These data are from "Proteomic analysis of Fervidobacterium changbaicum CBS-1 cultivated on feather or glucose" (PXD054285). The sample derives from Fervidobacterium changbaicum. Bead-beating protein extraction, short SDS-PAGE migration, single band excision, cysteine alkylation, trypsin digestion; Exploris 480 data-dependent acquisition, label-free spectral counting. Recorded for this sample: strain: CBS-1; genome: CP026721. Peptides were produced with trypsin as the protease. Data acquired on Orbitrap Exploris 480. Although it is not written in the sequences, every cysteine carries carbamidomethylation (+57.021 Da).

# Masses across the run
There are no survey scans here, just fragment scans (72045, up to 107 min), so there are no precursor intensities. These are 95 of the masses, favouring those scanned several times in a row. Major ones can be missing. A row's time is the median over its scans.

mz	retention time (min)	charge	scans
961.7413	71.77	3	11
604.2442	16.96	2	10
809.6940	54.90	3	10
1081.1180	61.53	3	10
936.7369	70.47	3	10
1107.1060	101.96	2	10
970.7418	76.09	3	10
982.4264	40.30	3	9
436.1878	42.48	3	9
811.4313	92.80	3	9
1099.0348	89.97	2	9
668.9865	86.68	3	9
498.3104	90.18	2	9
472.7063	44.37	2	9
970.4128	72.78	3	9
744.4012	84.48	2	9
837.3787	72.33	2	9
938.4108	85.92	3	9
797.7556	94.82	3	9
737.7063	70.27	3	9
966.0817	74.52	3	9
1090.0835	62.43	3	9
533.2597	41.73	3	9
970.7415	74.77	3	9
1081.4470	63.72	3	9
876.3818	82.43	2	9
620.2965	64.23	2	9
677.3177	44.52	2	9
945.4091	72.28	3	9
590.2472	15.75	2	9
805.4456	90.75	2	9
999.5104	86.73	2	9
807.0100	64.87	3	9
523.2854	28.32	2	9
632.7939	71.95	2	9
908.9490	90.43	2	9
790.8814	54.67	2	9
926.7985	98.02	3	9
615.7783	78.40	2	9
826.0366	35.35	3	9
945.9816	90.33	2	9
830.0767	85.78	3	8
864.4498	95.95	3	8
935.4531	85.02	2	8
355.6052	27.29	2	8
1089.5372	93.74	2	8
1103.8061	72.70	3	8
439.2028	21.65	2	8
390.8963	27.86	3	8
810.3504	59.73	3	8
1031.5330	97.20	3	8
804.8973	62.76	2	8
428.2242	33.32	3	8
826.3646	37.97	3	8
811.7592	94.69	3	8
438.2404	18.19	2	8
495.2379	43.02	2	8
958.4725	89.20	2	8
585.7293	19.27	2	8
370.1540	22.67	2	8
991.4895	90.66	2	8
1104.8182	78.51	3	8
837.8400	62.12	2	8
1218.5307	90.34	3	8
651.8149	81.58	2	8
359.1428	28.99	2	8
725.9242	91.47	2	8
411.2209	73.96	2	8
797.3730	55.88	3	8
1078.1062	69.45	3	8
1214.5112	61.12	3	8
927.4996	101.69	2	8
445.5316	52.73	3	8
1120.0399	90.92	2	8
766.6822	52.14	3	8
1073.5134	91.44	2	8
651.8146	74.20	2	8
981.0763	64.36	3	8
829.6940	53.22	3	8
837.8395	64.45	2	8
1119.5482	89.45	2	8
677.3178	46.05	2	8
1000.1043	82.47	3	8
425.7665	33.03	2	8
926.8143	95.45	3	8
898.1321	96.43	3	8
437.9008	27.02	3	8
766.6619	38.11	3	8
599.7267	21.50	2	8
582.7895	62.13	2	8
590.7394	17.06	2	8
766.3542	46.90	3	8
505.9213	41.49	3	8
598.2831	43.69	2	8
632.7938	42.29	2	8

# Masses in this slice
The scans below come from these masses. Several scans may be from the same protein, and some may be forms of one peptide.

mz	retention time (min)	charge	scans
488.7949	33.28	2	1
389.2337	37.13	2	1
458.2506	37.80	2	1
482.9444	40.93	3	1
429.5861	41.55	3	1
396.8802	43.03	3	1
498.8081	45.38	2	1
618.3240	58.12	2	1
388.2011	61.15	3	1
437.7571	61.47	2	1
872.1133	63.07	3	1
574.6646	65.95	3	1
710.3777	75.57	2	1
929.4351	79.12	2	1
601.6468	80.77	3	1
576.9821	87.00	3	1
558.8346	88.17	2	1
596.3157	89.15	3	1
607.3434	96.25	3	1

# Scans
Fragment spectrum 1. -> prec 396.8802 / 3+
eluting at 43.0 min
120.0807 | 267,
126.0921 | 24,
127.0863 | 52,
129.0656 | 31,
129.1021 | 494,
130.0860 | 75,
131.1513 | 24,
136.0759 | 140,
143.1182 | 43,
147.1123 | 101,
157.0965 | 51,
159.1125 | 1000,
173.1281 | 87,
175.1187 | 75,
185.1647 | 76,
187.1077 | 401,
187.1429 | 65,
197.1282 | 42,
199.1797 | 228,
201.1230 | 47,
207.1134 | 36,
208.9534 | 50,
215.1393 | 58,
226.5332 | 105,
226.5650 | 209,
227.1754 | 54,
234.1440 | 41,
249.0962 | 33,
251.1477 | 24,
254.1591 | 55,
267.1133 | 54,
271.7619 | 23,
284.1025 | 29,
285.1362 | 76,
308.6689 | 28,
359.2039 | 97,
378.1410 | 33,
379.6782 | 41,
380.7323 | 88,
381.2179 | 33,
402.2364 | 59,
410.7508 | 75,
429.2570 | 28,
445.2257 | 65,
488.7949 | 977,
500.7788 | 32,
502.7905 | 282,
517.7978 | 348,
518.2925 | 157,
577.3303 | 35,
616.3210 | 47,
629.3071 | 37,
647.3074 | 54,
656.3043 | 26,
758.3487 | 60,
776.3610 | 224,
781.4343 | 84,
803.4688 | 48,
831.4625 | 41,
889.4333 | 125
Suggested sequence: SVLLEEHFSK 0.99
Protein: Methionine synthase (CBS1_02335, A0AAE5X9Y9)
Peaks accounted for: 147.1123: y1 | 234.1440: y2 | 381.2179: y3 | 647.3074: y5 | 776.3610: y6 | 889.4333: y7 | 445.2257: y7 2+ | 187.1077: b2 | 129.1021: y1-H2O | 130.0860: y1-NH3 | 629.3071: y5-H2O | 758.3487: y6-H2O | 379.6782: y6-H2O 2+ | 159.1125: a2 | 120.0807: imm. F

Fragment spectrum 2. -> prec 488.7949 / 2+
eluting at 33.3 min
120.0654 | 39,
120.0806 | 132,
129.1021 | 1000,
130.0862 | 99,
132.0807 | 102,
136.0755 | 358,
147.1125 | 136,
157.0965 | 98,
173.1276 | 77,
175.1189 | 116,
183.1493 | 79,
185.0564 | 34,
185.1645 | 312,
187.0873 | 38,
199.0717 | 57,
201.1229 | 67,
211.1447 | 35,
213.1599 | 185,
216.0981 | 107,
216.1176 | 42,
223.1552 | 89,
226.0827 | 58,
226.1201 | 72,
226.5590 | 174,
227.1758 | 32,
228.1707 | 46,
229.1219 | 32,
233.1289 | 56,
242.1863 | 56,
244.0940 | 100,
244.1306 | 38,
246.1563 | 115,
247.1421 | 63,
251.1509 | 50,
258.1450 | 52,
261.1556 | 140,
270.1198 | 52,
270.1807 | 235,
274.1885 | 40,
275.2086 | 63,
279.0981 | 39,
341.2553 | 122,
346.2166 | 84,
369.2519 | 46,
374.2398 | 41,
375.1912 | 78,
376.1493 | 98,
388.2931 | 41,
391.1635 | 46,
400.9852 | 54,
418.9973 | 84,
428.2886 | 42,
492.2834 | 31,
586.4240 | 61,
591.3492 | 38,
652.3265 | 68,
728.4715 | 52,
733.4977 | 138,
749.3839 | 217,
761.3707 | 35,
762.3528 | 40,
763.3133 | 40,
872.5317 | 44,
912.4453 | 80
Suggested sequence: NEFVVLKK 0.65; alternatively none of these 0.35
Peaks accounted for: 147.1125: y1 | 275.2086: y2 | 388.2931: y3 | 586.4240: y5 | 733.4977: y6 | 244.0940: b2 | 391.1635: b3 | 129.1021: y1-H2O | 130.0862: y1-NH3 | 226.0827: b2-H2O | 216.0981: a2 | 120.0806: imm. F

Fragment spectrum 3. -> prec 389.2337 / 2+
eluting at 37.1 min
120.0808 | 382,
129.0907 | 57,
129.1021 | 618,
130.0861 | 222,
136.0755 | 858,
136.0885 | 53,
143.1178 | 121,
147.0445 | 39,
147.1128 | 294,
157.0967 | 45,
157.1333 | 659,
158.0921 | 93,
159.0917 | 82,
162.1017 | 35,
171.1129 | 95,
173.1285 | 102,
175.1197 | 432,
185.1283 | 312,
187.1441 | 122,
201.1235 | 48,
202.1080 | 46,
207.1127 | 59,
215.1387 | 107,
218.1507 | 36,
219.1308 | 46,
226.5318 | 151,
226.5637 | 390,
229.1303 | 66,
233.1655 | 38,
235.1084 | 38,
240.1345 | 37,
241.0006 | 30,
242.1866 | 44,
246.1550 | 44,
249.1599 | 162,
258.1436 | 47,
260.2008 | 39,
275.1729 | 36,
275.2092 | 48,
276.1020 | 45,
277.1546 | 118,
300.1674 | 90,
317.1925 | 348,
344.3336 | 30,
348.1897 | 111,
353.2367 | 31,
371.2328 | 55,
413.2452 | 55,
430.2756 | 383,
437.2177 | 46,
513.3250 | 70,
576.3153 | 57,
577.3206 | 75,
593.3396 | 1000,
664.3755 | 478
Suggested sequence: LAYLAAR 0.98
Protein: Methionine synthase (CBS1_02335, A0AAE5X9Y9)
Peaks accounted for: 175.1197: y1 | 246.1550: y2 | 317.1925: y3 | 430.2756: y4 | 593.3396: y5 | 664.3755: y6 | 185.1283: b2 | 348.1897: b3 | 158.0921: y1-NH3 | 229.1303: y2-NH3 | 300.1674: y3-NH3 | 413.2452: y4-NH3 | 576.3153: y5-NH3 | 157.1333: a2 | 207.1127: internal AY-CO | 235.1084: internal AY | 249.1599: internal YL-CO | 277.1546: internal YL | 136.0755: imm. Y

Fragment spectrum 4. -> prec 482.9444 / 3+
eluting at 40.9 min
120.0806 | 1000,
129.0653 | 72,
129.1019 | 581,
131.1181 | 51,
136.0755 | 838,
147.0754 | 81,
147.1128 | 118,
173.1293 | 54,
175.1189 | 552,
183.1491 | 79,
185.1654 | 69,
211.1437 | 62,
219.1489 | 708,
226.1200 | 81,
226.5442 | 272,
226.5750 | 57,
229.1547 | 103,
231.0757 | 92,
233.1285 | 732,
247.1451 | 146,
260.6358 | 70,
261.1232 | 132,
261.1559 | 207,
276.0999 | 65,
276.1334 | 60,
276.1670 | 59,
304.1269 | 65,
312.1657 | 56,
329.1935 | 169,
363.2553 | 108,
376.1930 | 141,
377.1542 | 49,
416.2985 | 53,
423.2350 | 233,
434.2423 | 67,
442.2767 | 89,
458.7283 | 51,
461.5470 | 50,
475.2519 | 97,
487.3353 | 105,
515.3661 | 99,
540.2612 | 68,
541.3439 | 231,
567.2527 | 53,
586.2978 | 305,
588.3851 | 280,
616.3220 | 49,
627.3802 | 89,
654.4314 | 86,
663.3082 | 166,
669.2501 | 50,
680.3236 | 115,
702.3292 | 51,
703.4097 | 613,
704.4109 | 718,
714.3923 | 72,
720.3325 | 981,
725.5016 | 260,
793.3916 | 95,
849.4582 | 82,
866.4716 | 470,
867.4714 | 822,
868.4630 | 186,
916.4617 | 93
Suggested sequence: KHNDANILVLPGR 0.90
Protein: Ribose 5-phosphate isomerase B (rpiB, A0ABX5QQI9)
Peaks accounted for: 175.1189: y1 | 329.1935: y3 | 442.2767: y4 | 541.3439: y5 | 654.4314: y6 | 680.3236: b6 | 793.3916: b7 | 312.1657: y3-NH3

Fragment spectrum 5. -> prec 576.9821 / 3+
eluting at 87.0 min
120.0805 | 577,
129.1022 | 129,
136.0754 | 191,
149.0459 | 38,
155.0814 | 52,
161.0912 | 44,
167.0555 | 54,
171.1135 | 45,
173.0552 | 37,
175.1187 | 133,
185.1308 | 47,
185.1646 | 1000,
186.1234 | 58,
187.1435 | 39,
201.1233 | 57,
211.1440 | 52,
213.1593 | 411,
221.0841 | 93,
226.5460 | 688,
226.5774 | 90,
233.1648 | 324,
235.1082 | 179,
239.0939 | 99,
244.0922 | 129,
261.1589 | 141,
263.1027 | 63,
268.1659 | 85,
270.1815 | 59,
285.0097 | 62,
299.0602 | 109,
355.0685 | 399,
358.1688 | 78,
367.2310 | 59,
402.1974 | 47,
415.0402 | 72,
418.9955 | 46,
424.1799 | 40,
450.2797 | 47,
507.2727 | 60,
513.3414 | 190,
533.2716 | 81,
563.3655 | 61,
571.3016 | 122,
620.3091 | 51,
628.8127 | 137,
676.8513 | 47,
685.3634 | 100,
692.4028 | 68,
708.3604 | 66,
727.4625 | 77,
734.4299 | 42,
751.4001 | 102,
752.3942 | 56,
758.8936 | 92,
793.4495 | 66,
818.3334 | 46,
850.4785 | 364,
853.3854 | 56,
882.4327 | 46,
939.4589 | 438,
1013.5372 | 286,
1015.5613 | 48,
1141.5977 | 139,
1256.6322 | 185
Suggested sequence: VLFLDGAYGTELFKR 0.99
Protein: Methionine synthase (CBS1_02335, A0AAE5X9Y9)
Peaks accounted for: 175.1187: y1 | 450.2797: y3 | 563.3655: y4 | 692.4028: y5 | 793.4495: y6 | 850.4785: y7 | 1013.5372: y8 | 507.2727: y8 2+ | 1141.5977: y10 | 571.3016: y10 2+ | 1256.6322: y11 | 628.8127: y11 2+ | 685.3634: y12 2+ | 758.8936: y13 2+ | 213.1593: b2 | 620.3091: y11-NH3 2+ | 676.8513: y12-NH3 2+ | 185.1646: a2 | 173.0552: internal DG | 233.1648: internal LF-CO | 235.1082: internal AY | 244.0922: internal DGA | 261.1589: internal LF | 120.0805: imm. F | 136.0754: imm. Y

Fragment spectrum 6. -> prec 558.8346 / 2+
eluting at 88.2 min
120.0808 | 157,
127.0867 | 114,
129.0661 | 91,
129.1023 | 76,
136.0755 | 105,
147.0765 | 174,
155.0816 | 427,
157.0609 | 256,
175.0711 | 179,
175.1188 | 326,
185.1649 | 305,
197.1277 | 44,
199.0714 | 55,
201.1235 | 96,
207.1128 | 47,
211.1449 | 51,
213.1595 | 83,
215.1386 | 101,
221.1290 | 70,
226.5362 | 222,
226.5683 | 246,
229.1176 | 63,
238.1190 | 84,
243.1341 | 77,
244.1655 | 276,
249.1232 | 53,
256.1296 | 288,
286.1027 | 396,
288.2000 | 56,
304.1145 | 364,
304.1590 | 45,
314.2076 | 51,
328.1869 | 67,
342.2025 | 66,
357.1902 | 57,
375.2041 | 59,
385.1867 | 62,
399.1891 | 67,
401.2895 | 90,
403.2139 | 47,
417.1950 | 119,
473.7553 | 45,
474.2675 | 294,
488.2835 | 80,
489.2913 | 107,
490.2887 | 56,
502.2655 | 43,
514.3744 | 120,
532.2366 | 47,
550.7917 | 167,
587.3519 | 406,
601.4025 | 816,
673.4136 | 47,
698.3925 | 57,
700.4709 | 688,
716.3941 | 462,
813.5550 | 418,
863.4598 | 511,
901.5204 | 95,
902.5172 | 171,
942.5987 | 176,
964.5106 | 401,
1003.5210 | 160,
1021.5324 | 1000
Suggested sequence: SSELVSLLLR 0.99
Protein: Methionine synthase (CBS1_02335, A0AAE5X9Y9)
Peaks accounted for: 175.1188: y1 | 288.2000: y2 | 401.2895: y3 | 514.3744: y4 | 601.4025: y5 | 700.4709: y6 | 813.5550: y7 | 942.5987: y8 | 175.0711: b2 | 304.1145: b3 | 417.1950: b4 | 157.0609: b2-H2O | 286.1027: b3-H2O | 399.1891: b4-H2O | 147.0765: a2 | 314.2076: internal SLL | 342.2025: internal ELV

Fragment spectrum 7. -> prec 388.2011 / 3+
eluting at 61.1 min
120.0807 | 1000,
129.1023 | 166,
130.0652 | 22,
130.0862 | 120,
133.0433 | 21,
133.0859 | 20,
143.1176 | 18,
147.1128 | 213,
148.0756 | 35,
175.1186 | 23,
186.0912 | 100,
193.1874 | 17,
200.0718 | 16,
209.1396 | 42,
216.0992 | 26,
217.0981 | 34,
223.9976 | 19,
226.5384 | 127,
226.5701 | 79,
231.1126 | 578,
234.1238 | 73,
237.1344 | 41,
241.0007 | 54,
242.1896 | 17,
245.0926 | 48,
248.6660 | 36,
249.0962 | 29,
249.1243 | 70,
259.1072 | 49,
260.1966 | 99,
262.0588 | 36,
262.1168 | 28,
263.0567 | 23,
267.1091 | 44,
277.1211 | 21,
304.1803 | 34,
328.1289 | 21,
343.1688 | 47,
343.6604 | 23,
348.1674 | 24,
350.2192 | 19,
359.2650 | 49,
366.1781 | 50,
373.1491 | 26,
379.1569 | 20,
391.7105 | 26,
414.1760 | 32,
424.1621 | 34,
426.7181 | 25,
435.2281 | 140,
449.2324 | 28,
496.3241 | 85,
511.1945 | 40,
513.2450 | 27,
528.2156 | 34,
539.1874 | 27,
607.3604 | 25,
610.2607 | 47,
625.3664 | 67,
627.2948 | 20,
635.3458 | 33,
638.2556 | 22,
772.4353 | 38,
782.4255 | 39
Suggested sequence: EFNFEHVLK 0.99
Protein: Methionine synthase (CBS1_02335, A0AAE5X9Y9)
Peaks accounted for: 147.1128: y1 | 260.1966: y2 | 359.2650: y3 | 496.3241: y4 | 248.6660: y4 2+ | 625.3664: y5 | 772.4353: y6 | 277.1211: b2 | 129.1023: y1-H2O | 130.0862: y1-NH3 | 607.3604: y5-H2O | 304.1803: y5-H2O 2+ | 435.2281: y7-NH3 2+ | 259.1072: b2-H2O | 373.1491: b3-H2O | 249.1243: a2 | 209.1396: internal HV-CO | 234.1238: internal FN-CO | 237.1344: internal HV | 249.0962: internal EH-H2O | 262.1168: internal FN | 267.1091: internal EH | 348.1674: internal EHV-H2O | 350.2192: internal HVL | 366.1781: internal EHV | 414.1760: internal FEH | 513.2450: internal FEHV | 120.0807: imm. F

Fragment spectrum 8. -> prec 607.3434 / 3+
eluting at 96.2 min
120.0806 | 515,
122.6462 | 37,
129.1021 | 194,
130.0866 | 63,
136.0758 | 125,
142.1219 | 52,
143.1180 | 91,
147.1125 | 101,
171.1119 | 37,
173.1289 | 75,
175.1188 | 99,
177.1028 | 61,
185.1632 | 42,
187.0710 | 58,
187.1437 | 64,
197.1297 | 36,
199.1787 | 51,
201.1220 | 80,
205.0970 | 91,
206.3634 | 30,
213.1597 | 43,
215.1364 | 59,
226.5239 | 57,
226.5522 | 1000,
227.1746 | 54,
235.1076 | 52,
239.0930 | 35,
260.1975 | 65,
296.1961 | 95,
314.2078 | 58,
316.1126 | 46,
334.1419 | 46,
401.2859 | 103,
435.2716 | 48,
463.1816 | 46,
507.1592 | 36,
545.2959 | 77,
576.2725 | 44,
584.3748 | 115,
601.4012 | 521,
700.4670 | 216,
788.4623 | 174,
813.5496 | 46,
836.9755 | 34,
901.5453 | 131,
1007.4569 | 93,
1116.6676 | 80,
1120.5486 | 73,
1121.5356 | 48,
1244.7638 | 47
Relative to scan 6, this peptide measures about 703.35 Da heavier. The peaks in common include that scan's y1, y3, y5, y6 and y7. Moved by the same mass: scan 6's b3 to 1007.4569 (b9 here), b4 to 1120.5486 (b10 here).
Suggested sequence: FGEEIKSSELVSLLLR 0.99
Protein: Methionine synthase (CBS1_02335, A0AAE5X9Y9)
Peaks accounted for: 175.1188: y1 | 401.2859: y3 | 601.4012: y5 | 700.4670: y6 | 813.5496: y7 | 1116.6676: y10 | 1244.7638: y11 | 836.9755: y15 2+ | 205.0970: b2 | 334.1419: b3 | 463.1816: b4 | 576.2725: b5 | 1007.4569: b9 | 1120.5486: b10 | 584.3748: y5-NH3 | 177.1028: a2 | 173.1289: internal SL-CO | 185.1632: internal LV-CO | 187.0710: internal GE | 199.1787: internal LL-CO | 201.1220: internal SL | 213.1597: internal LV | 227.1746: internal LL | 296.1961: internal SLL-H2O | 314.2078: internal SLL | 316.1126: internal GEE | 120.0806: imm. F

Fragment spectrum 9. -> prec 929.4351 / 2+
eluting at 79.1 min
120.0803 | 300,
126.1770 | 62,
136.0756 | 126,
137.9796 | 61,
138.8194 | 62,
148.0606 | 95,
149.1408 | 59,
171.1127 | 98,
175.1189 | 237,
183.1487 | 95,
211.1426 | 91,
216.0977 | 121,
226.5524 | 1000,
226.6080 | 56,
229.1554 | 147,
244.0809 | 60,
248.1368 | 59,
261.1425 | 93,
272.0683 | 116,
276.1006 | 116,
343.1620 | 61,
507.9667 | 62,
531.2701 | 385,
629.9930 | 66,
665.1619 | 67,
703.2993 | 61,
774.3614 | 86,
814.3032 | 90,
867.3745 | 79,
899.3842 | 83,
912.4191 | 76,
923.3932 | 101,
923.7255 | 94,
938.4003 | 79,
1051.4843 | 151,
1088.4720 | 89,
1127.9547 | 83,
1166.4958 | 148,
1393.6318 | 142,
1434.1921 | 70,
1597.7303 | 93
Suggested sequence: SQEQEGAHAIDLNFGIE 0.99
Protein: Methionine synthase (CBS1_02335, A0AAE5X9Y9)
Peaks accounted for: 148.0606: y1 | 261.1425: y2 | 216.0977: b2 | 867.3745: b8 | 938.4003: b9 | 1051.4843: b10 | 1166.4958: b11 | 1393.6318: b13 | 1597.7303: b15 | 343.1620: internal DLN | 120.0803: imm. F

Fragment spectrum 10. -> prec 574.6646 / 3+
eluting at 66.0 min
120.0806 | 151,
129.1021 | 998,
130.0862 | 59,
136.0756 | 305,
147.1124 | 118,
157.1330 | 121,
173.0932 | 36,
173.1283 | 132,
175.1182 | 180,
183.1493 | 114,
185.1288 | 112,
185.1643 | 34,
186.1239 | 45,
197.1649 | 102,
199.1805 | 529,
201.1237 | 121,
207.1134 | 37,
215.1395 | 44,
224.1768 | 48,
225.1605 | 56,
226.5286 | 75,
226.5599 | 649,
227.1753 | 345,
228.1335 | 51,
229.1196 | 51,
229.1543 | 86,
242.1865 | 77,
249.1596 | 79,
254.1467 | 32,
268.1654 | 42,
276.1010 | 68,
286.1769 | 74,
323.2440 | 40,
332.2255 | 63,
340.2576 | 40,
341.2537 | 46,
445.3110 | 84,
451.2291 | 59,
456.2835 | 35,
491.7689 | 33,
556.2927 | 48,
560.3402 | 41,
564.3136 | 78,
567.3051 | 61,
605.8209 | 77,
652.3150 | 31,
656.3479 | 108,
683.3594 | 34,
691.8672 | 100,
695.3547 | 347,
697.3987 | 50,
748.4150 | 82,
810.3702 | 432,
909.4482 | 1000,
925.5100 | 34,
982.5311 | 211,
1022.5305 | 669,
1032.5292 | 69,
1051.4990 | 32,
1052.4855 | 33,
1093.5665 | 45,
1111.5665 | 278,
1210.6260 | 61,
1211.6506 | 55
Suggested sequence: ILLATVEGDIHDIGKK 0.99
Protein: Methionine synthase (CBS1_02335, A0AAE5X9Y9)
Peaks accounted for: 147.1124: y1 | 332.2255: y3 | 445.3110: y4 | 560.3402: y5 | 697.3987: y6 | 925.5100: y8 | 982.5311: y9 | 491.7689: y9 2+ | 1111.5665: y10 | 556.2927: y10 2+ | 605.8209: y11 2+ | 656.3479: y12 2+ | 691.8672: y13 2+ | 748.4150: y14 2+ | 227.1753: b2 | 340.2576: b3 | 129.1021: y1-H2O | 130.0862: y1-NH3 | 1093.5665: y10-H2O | 683.3594: y13-NH3 2+ | 199.1805: a2 | 268.1654: internal LAT-H2O | 286.1769: internal LAT

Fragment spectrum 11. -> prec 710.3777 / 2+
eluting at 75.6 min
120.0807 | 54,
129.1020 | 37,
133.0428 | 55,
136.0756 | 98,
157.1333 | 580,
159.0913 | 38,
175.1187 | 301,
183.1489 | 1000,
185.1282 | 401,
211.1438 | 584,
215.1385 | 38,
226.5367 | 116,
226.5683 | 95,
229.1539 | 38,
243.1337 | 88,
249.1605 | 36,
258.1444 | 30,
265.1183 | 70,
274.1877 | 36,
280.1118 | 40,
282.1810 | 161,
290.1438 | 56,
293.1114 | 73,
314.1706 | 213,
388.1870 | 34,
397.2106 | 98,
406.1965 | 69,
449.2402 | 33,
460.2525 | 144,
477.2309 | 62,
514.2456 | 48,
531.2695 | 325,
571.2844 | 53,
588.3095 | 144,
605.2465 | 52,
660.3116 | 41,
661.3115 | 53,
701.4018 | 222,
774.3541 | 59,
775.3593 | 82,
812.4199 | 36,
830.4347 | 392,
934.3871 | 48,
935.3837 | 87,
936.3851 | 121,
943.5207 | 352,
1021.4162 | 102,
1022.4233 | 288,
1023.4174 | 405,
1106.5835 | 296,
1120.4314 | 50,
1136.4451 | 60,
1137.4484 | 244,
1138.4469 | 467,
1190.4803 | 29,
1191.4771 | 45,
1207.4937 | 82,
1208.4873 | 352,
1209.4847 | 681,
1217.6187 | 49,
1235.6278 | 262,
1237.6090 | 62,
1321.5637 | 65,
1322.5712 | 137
Suggested sequence: AIEYLEIQGIDR 0.99
Protein: Methionine synthase (CBS1_02335, A0AAE5X9Y9)
Peaks accounted for: 175.1187: y1 | 290.1438: y2 | 460.2525: y4 | 588.3095: y5 | 830.4347: y7 | 943.5207: y8 | 1106.5835: y9 | 1235.6278: y10 | 185.1282: b2 | 314.1706: b3 | 477.2309: b4 | 571.2844: y5-NH3 | 812.4199: y7-H2O | 1217.6187: y10-H2O | 157.1333: a2 | 449.2402: a4 | 388.1870: internal IEY-H2O | 406.1965: internal IEY | 136.0756: imm. Y

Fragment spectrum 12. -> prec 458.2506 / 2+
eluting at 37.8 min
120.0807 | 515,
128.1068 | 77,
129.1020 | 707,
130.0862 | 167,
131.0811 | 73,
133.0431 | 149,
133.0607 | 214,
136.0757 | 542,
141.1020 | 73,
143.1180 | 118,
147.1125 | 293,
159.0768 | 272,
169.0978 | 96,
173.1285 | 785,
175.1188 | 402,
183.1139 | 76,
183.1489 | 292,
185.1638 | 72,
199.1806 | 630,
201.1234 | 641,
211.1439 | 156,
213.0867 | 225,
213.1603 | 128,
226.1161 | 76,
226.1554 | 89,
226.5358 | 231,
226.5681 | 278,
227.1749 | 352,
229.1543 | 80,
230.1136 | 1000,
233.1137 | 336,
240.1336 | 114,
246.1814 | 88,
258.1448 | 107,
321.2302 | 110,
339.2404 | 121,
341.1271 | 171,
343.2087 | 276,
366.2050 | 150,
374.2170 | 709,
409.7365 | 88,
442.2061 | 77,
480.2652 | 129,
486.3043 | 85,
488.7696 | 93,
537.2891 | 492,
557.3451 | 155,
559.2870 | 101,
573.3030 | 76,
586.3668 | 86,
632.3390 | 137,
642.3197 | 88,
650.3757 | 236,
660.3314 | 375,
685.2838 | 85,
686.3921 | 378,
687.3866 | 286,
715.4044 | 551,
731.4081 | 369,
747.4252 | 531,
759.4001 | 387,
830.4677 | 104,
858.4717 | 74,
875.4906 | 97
Suggested sequence: KPIFAEPN 0.99
Protein: Methionine synthase (CBS1_02335, A0AAE5X9Y9)
Peaks accounted for: 133.0607: y1 | 230.1136: y2 | 226.1554: b2 | 339.2404: b3 | 486.3043: b4 | 557.3451: b5 | 686.3921: b6 | 213.0867: y2-NH3 | 321.2302: b3-H2O | 120.0807: imm. F

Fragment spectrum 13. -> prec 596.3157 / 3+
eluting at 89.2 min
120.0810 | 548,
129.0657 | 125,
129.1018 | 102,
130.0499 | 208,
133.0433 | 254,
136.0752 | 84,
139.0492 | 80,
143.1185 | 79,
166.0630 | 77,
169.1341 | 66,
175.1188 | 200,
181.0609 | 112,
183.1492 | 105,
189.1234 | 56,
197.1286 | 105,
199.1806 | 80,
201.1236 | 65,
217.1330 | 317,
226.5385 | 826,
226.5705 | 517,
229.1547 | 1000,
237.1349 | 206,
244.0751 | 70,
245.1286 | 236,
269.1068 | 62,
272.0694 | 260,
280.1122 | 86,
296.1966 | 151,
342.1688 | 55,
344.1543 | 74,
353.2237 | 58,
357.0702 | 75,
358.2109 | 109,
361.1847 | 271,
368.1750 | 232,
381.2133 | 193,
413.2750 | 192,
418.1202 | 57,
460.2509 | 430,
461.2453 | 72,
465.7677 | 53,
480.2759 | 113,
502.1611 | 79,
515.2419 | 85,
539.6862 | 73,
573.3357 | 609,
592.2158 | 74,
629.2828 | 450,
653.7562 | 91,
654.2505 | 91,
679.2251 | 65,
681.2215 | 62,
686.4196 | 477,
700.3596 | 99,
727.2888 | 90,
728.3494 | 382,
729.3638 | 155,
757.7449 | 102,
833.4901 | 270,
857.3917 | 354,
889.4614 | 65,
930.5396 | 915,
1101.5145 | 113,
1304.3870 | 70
Suggested sequence: VHMFNVEPFLIVGER 0.99
Protein: Methionine synthase (CBS1_02335, A0AAE5X9Y9)
Peaks accounted for: 175.1188: y1 | 361.1847: y3 | 460.2509: y4 | 573.3357: y5 | 686.4196: y6 | 833.4901: y7 | 930.5396: y8 | 465.7677: y8 2+ | 237.1349: b2 | 368.1750: b3 | 515.2419: b4 | 629.2828: b5 | 728.3494: b6 | 857.3917: b7 | 1101.5145: b9 | 344.1543: y3-NH3 | 700.3596: a6 | 217.1330: internal PF-CO | 245.1286: internal PF | 269.1068: internal HM | 358.2109: internal PFL | 120.0810: imm. F

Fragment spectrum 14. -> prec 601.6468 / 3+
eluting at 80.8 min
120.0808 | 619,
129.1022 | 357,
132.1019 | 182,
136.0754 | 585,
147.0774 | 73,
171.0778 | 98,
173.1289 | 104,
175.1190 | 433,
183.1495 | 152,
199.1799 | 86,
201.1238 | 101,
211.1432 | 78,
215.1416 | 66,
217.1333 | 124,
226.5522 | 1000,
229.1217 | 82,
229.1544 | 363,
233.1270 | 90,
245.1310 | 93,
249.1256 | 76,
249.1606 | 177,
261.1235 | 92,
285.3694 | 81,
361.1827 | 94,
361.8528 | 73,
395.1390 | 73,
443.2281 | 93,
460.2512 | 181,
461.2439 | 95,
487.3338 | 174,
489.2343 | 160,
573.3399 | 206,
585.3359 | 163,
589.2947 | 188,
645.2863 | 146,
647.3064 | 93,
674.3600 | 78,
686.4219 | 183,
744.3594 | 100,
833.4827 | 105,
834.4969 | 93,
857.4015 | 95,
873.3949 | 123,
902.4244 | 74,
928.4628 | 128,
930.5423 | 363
Compared with scan 13, the neutral mass is about 15.99 Da heavier. The peaks in common include scan 13's y1, y3, y4, y5, y6, y7 and y8. Moved by the same mass: that scan's b5 to 645.2863, b6 to 744.3594, b7 to 873.3949.
Suggested sequence: VHM[Oxidation]FNVEPFLIVGER 0.99
Protein: Methionine synthase (CBS1_02335, A0AAE5X9Y9)
Peaks accounted for: 175.1190: y1 | 361.1827: y3 | 460.2512: y4 | 573.3399: y5 | 686.4219: y6 | 833.4827: y7 | 930.5423: y8 | 645.2863: b5 | 744.3594: b6 | 873.3949: b7 | 443.2281: y4-NH3 | 120.0808: imm. F

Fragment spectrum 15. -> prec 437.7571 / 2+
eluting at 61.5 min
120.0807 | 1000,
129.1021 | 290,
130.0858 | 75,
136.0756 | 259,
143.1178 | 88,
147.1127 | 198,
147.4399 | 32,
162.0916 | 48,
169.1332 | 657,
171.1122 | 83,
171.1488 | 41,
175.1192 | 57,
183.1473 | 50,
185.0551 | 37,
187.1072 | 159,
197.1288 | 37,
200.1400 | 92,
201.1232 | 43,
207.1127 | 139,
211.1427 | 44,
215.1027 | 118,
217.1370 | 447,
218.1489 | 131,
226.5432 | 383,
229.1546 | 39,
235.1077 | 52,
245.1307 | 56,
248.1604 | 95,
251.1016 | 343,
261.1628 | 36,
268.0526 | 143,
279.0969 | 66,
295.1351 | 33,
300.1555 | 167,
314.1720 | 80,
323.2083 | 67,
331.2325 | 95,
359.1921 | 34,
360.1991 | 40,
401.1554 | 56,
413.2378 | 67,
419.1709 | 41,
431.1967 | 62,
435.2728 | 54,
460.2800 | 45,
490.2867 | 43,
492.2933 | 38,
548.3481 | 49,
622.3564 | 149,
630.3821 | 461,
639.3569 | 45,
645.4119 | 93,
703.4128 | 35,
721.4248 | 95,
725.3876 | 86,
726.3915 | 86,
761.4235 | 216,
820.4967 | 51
Suggested sequence: LMGIELAK 0.99
Protein: Ribose 5-phosphate isomerase B (rpiB, A0ABX5QQI9)
Peaks accounted for: 147.1127: y1 | 218.1489: y2 | 331.2325: y3 | 460.2800: y4 | 630.3821: y6 | 761.4235: y7 | 245.1307: b2 | 129.1021: y1-H2O | 130.0858: y1-NH3 | 200.1400: y2-H2O | 201.1232: y2-NH3 | 639.3569: b6-H2O | 217.1370: a2 | 300.1555: internal GIE | 314.1720: internal ELA | 413.2378: internal GIEL | 431.1967: internal MGIE

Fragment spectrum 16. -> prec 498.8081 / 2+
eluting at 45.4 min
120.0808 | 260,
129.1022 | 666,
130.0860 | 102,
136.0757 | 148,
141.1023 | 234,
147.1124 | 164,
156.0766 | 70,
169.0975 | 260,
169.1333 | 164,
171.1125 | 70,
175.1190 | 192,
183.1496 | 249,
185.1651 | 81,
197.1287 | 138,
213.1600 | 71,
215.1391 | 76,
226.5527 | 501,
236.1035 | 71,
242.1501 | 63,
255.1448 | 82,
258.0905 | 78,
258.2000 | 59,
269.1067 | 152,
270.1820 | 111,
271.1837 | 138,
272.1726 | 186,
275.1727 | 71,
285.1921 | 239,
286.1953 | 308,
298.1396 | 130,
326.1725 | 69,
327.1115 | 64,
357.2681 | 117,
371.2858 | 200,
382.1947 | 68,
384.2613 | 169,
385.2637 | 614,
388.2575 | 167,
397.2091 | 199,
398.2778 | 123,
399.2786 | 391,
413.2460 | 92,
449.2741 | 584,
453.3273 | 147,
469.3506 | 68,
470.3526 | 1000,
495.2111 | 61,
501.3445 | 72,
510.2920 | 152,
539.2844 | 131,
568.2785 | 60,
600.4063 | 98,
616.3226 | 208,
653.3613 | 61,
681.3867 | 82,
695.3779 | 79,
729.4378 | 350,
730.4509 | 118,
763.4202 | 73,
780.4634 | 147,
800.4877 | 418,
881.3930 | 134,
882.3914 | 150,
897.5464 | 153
Suggested sequence: VPAEVILQK 0.99
Protein: Methionine synthase (CBS1_02335, A0AAE5X9Y9)
Peaks accounted for: 147.1124: y1 | 275.1727: y2 | 388.2575: y3 | 501.3445: y4 | 600.4063: y5 | 729.4378: y6 | 800.4877: y7 | 897.5464: y8 | 449.2741: y8 2+ | 197.1287: b2 | 397.2091: b4 | 129.1022: y1-H2O | 130.0860: y1-NH3 | 169.1333: a2 | 298.1396: internal PAE | 510.2920: internal PAEVI

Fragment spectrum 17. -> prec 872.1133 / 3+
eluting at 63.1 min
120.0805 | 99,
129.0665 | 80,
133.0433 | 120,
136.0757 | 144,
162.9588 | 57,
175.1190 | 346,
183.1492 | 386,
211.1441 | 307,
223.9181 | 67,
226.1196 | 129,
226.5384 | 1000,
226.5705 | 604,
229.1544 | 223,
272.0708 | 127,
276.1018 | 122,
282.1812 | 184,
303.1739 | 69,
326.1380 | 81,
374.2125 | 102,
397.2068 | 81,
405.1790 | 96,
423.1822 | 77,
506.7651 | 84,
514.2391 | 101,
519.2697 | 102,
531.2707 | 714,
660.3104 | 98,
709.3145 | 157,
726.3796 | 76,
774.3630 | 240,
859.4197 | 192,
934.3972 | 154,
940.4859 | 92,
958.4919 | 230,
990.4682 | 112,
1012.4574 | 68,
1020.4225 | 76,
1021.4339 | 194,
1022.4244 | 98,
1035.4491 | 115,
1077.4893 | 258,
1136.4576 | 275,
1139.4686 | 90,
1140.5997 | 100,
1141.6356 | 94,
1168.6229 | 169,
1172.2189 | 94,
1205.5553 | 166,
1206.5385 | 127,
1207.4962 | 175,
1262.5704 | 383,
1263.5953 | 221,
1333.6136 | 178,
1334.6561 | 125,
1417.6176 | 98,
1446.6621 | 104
Suggested sequence: TLRENGVSTPIIAGGASMNEELAQR 0.90
Protein: Methionine synthase (CBS1_02335, A0AAE5X9Y9)
Peaks accounted for: 175.1190: y1 | 303.1739: y2 | 374.2125: y3 | 859.4197: y7 | 990.4682: y8 | 1077.4893: y9 | 1205.5553: y11 | 1262.5704: y12 | 1333.6136: y13 | 958.4919: b9 | 1168.6229: b11 | 940.4859: b9-H2O | 519.2697: b10-H2O 2+

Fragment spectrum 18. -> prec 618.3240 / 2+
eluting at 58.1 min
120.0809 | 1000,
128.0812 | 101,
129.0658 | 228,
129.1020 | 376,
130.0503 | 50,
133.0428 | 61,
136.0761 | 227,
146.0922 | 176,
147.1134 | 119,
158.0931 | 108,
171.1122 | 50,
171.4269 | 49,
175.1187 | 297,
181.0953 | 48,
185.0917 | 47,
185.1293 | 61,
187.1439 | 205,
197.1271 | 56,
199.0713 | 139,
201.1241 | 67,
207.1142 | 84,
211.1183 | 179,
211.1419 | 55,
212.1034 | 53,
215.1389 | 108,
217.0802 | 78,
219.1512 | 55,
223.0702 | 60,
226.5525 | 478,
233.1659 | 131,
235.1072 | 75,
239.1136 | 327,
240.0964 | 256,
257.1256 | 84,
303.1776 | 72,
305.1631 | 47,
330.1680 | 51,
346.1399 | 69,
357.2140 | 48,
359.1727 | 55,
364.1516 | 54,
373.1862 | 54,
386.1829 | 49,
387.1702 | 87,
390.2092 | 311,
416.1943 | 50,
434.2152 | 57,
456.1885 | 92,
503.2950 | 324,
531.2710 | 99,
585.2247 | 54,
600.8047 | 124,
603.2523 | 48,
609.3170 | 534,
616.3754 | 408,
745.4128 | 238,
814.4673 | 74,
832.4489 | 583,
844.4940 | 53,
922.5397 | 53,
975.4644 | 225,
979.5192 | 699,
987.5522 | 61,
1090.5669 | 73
Suggested sequence: QQFSELLSQR 0.99
Protein: Methionine synthase (CBS1_02335, A0AAE5X9Y9)
Peaks accounted for: 175.1187: y1 | 303.1776: y2 | 390.2092: y3 | 503.2950: y4 | 616.3754: y5 | 745.4128: y6 | 832.4489: y7 | 979.5192: y8 | 257.1256: b2 | 158.0931: y1-NH3 | 373.1862: y3-NH3 | 1090.5669: y9-NH3 | 239.1136: b2-H2O | 240.0964: b2-NH3 | 386.1829: b3-H2O | 387.1702: b3-NH3 | 609.3170: prec-H2O 2+ | 199.0713: internal SE-H2O | 201.1241: internal LS | 207.1142: internal FS-CO | 217.0802: internal SE | 235.1072: internal FS | 330.1680: internal SEL | 346.1399: internal FSE-H2O | 364.1516: internal FSE | 120.0809: imm. F

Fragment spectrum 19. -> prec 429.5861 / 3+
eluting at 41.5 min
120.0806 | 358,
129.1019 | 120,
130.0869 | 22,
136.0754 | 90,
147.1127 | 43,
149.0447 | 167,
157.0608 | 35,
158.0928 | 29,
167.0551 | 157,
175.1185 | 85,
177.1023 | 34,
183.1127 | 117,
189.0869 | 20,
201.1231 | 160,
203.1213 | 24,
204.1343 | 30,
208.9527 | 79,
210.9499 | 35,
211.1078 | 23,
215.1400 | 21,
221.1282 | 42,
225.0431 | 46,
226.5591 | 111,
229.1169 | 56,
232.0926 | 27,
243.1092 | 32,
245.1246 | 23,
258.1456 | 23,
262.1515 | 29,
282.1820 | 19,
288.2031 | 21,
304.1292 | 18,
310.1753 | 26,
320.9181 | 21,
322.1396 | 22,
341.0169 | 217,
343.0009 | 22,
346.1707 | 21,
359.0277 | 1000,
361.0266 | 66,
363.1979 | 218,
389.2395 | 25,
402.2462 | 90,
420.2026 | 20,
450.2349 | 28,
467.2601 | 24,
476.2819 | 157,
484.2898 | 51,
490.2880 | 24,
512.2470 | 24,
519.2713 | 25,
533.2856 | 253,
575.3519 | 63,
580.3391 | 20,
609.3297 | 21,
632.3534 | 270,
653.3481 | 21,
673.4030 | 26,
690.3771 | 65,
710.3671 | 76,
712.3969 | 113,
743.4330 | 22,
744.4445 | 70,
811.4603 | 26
Suggested sequence: KINQLDVITSR 0.99
Protein: Methionine synthase (CBS1_02335, A0AAE5X9Y9)
Peaks accounted for: 175.1185: y1 | 262.1515: y2 | 363.1979: y3 | 476.2819: y4 | 575.3519: y5 | 690.3771: y6 | 484.2898: b4 | 712.3969: b6 | 811.4603: b7 | 158.0928: y1-NH3 | 245.1246: y2-NH3 | 346.1707: y3-NH3 | 467.2601: b4-NH3 | 580.3391: b5-NH3
Another precursor seems to contribute: FGYTIEK/2 at m/z 429.22, with 147.1127: y1 | 389.2395: y3 | 490.2880: y4 | 653.3481: y5 | 710.3671: y6

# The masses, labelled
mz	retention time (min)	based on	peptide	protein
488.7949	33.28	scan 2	NEFVVLKK (uncertain)	-
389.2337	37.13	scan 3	LAYLAAR	Methionine synthase (A0AAE5X9Y9)
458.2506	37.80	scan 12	KPIFAEPN	Methionine synthase (A0AAE5X9Y9)
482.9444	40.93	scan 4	KHNDANILVLPGR	rpiB
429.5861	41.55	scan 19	KINQLDVITSR	Methionine synthase (A0AAE5X9Y9)
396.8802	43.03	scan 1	SVLLEEHFSK	Methionine synthase (A0AAE5X9Y9)
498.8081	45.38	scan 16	VPAEVILQK	Methionine synthase (A0AAE5X9Y9)
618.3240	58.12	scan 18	QQFSELLSQR	Methionine synthase (A0AAE5X9Y9)
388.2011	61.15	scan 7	EFNFEHVLK	Methionine synthase (A0AAE5X9Y9)
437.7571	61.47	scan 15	LMGIELAK	rpiB
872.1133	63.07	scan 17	TLRENGVSTPIIAGGASMNEELAQR	Methionine synthase (A0AAE5X9Y9)
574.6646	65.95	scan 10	ILLATVEGDIHDIGKK	Methionine synthase (A0AAE5X9Y9)
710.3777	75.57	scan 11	AIEYLEIQGIDR	Methionine synthase (A0AAE5X9Y9)
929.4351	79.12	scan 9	SQEQEGAHAIDLNFGIE	Methionine synthase (A0AAE5X9Y9)
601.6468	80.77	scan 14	VHM[Oxidation]FNVEPFLIVGER	Methionine synthase (A0AAE5X9Y9)
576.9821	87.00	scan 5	VLFLDGAYGTELFKR	Methionine synthase (A0AAE5X9Y9)
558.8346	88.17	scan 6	SSELVSLLLR	Methionine synthase (A0AAE5X9Y9)
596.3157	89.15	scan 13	VHMFNVEPFLIVGER	Methionine synthase (A0AAE5X9Y9)
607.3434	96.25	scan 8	FGEEIKSSELVSLLLR	Methionine synthase (A0AAE5X9Y9)

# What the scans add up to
- Scans 1, 3, 5, 6, 7, 8, 9, 10, 11, 12, 13, 14, 16, 17, 18 and 19: 15 peptides of Methionine synthase (CBS1_02335, A0AAE5X9Y9). These scans cover residues 7-31, 165-171, 236-243, 306-331, 346-354, 358-384, 467-478, 573-588, 665-680, 700-708 and 736-760 of its 784 residues.
- Scans 4 and 15: 2 peptides of Ribose 5-phosphate isomerase B (rpiB, A0ABX5QQI9). These scans cover residues 97-117 of its 145 residues.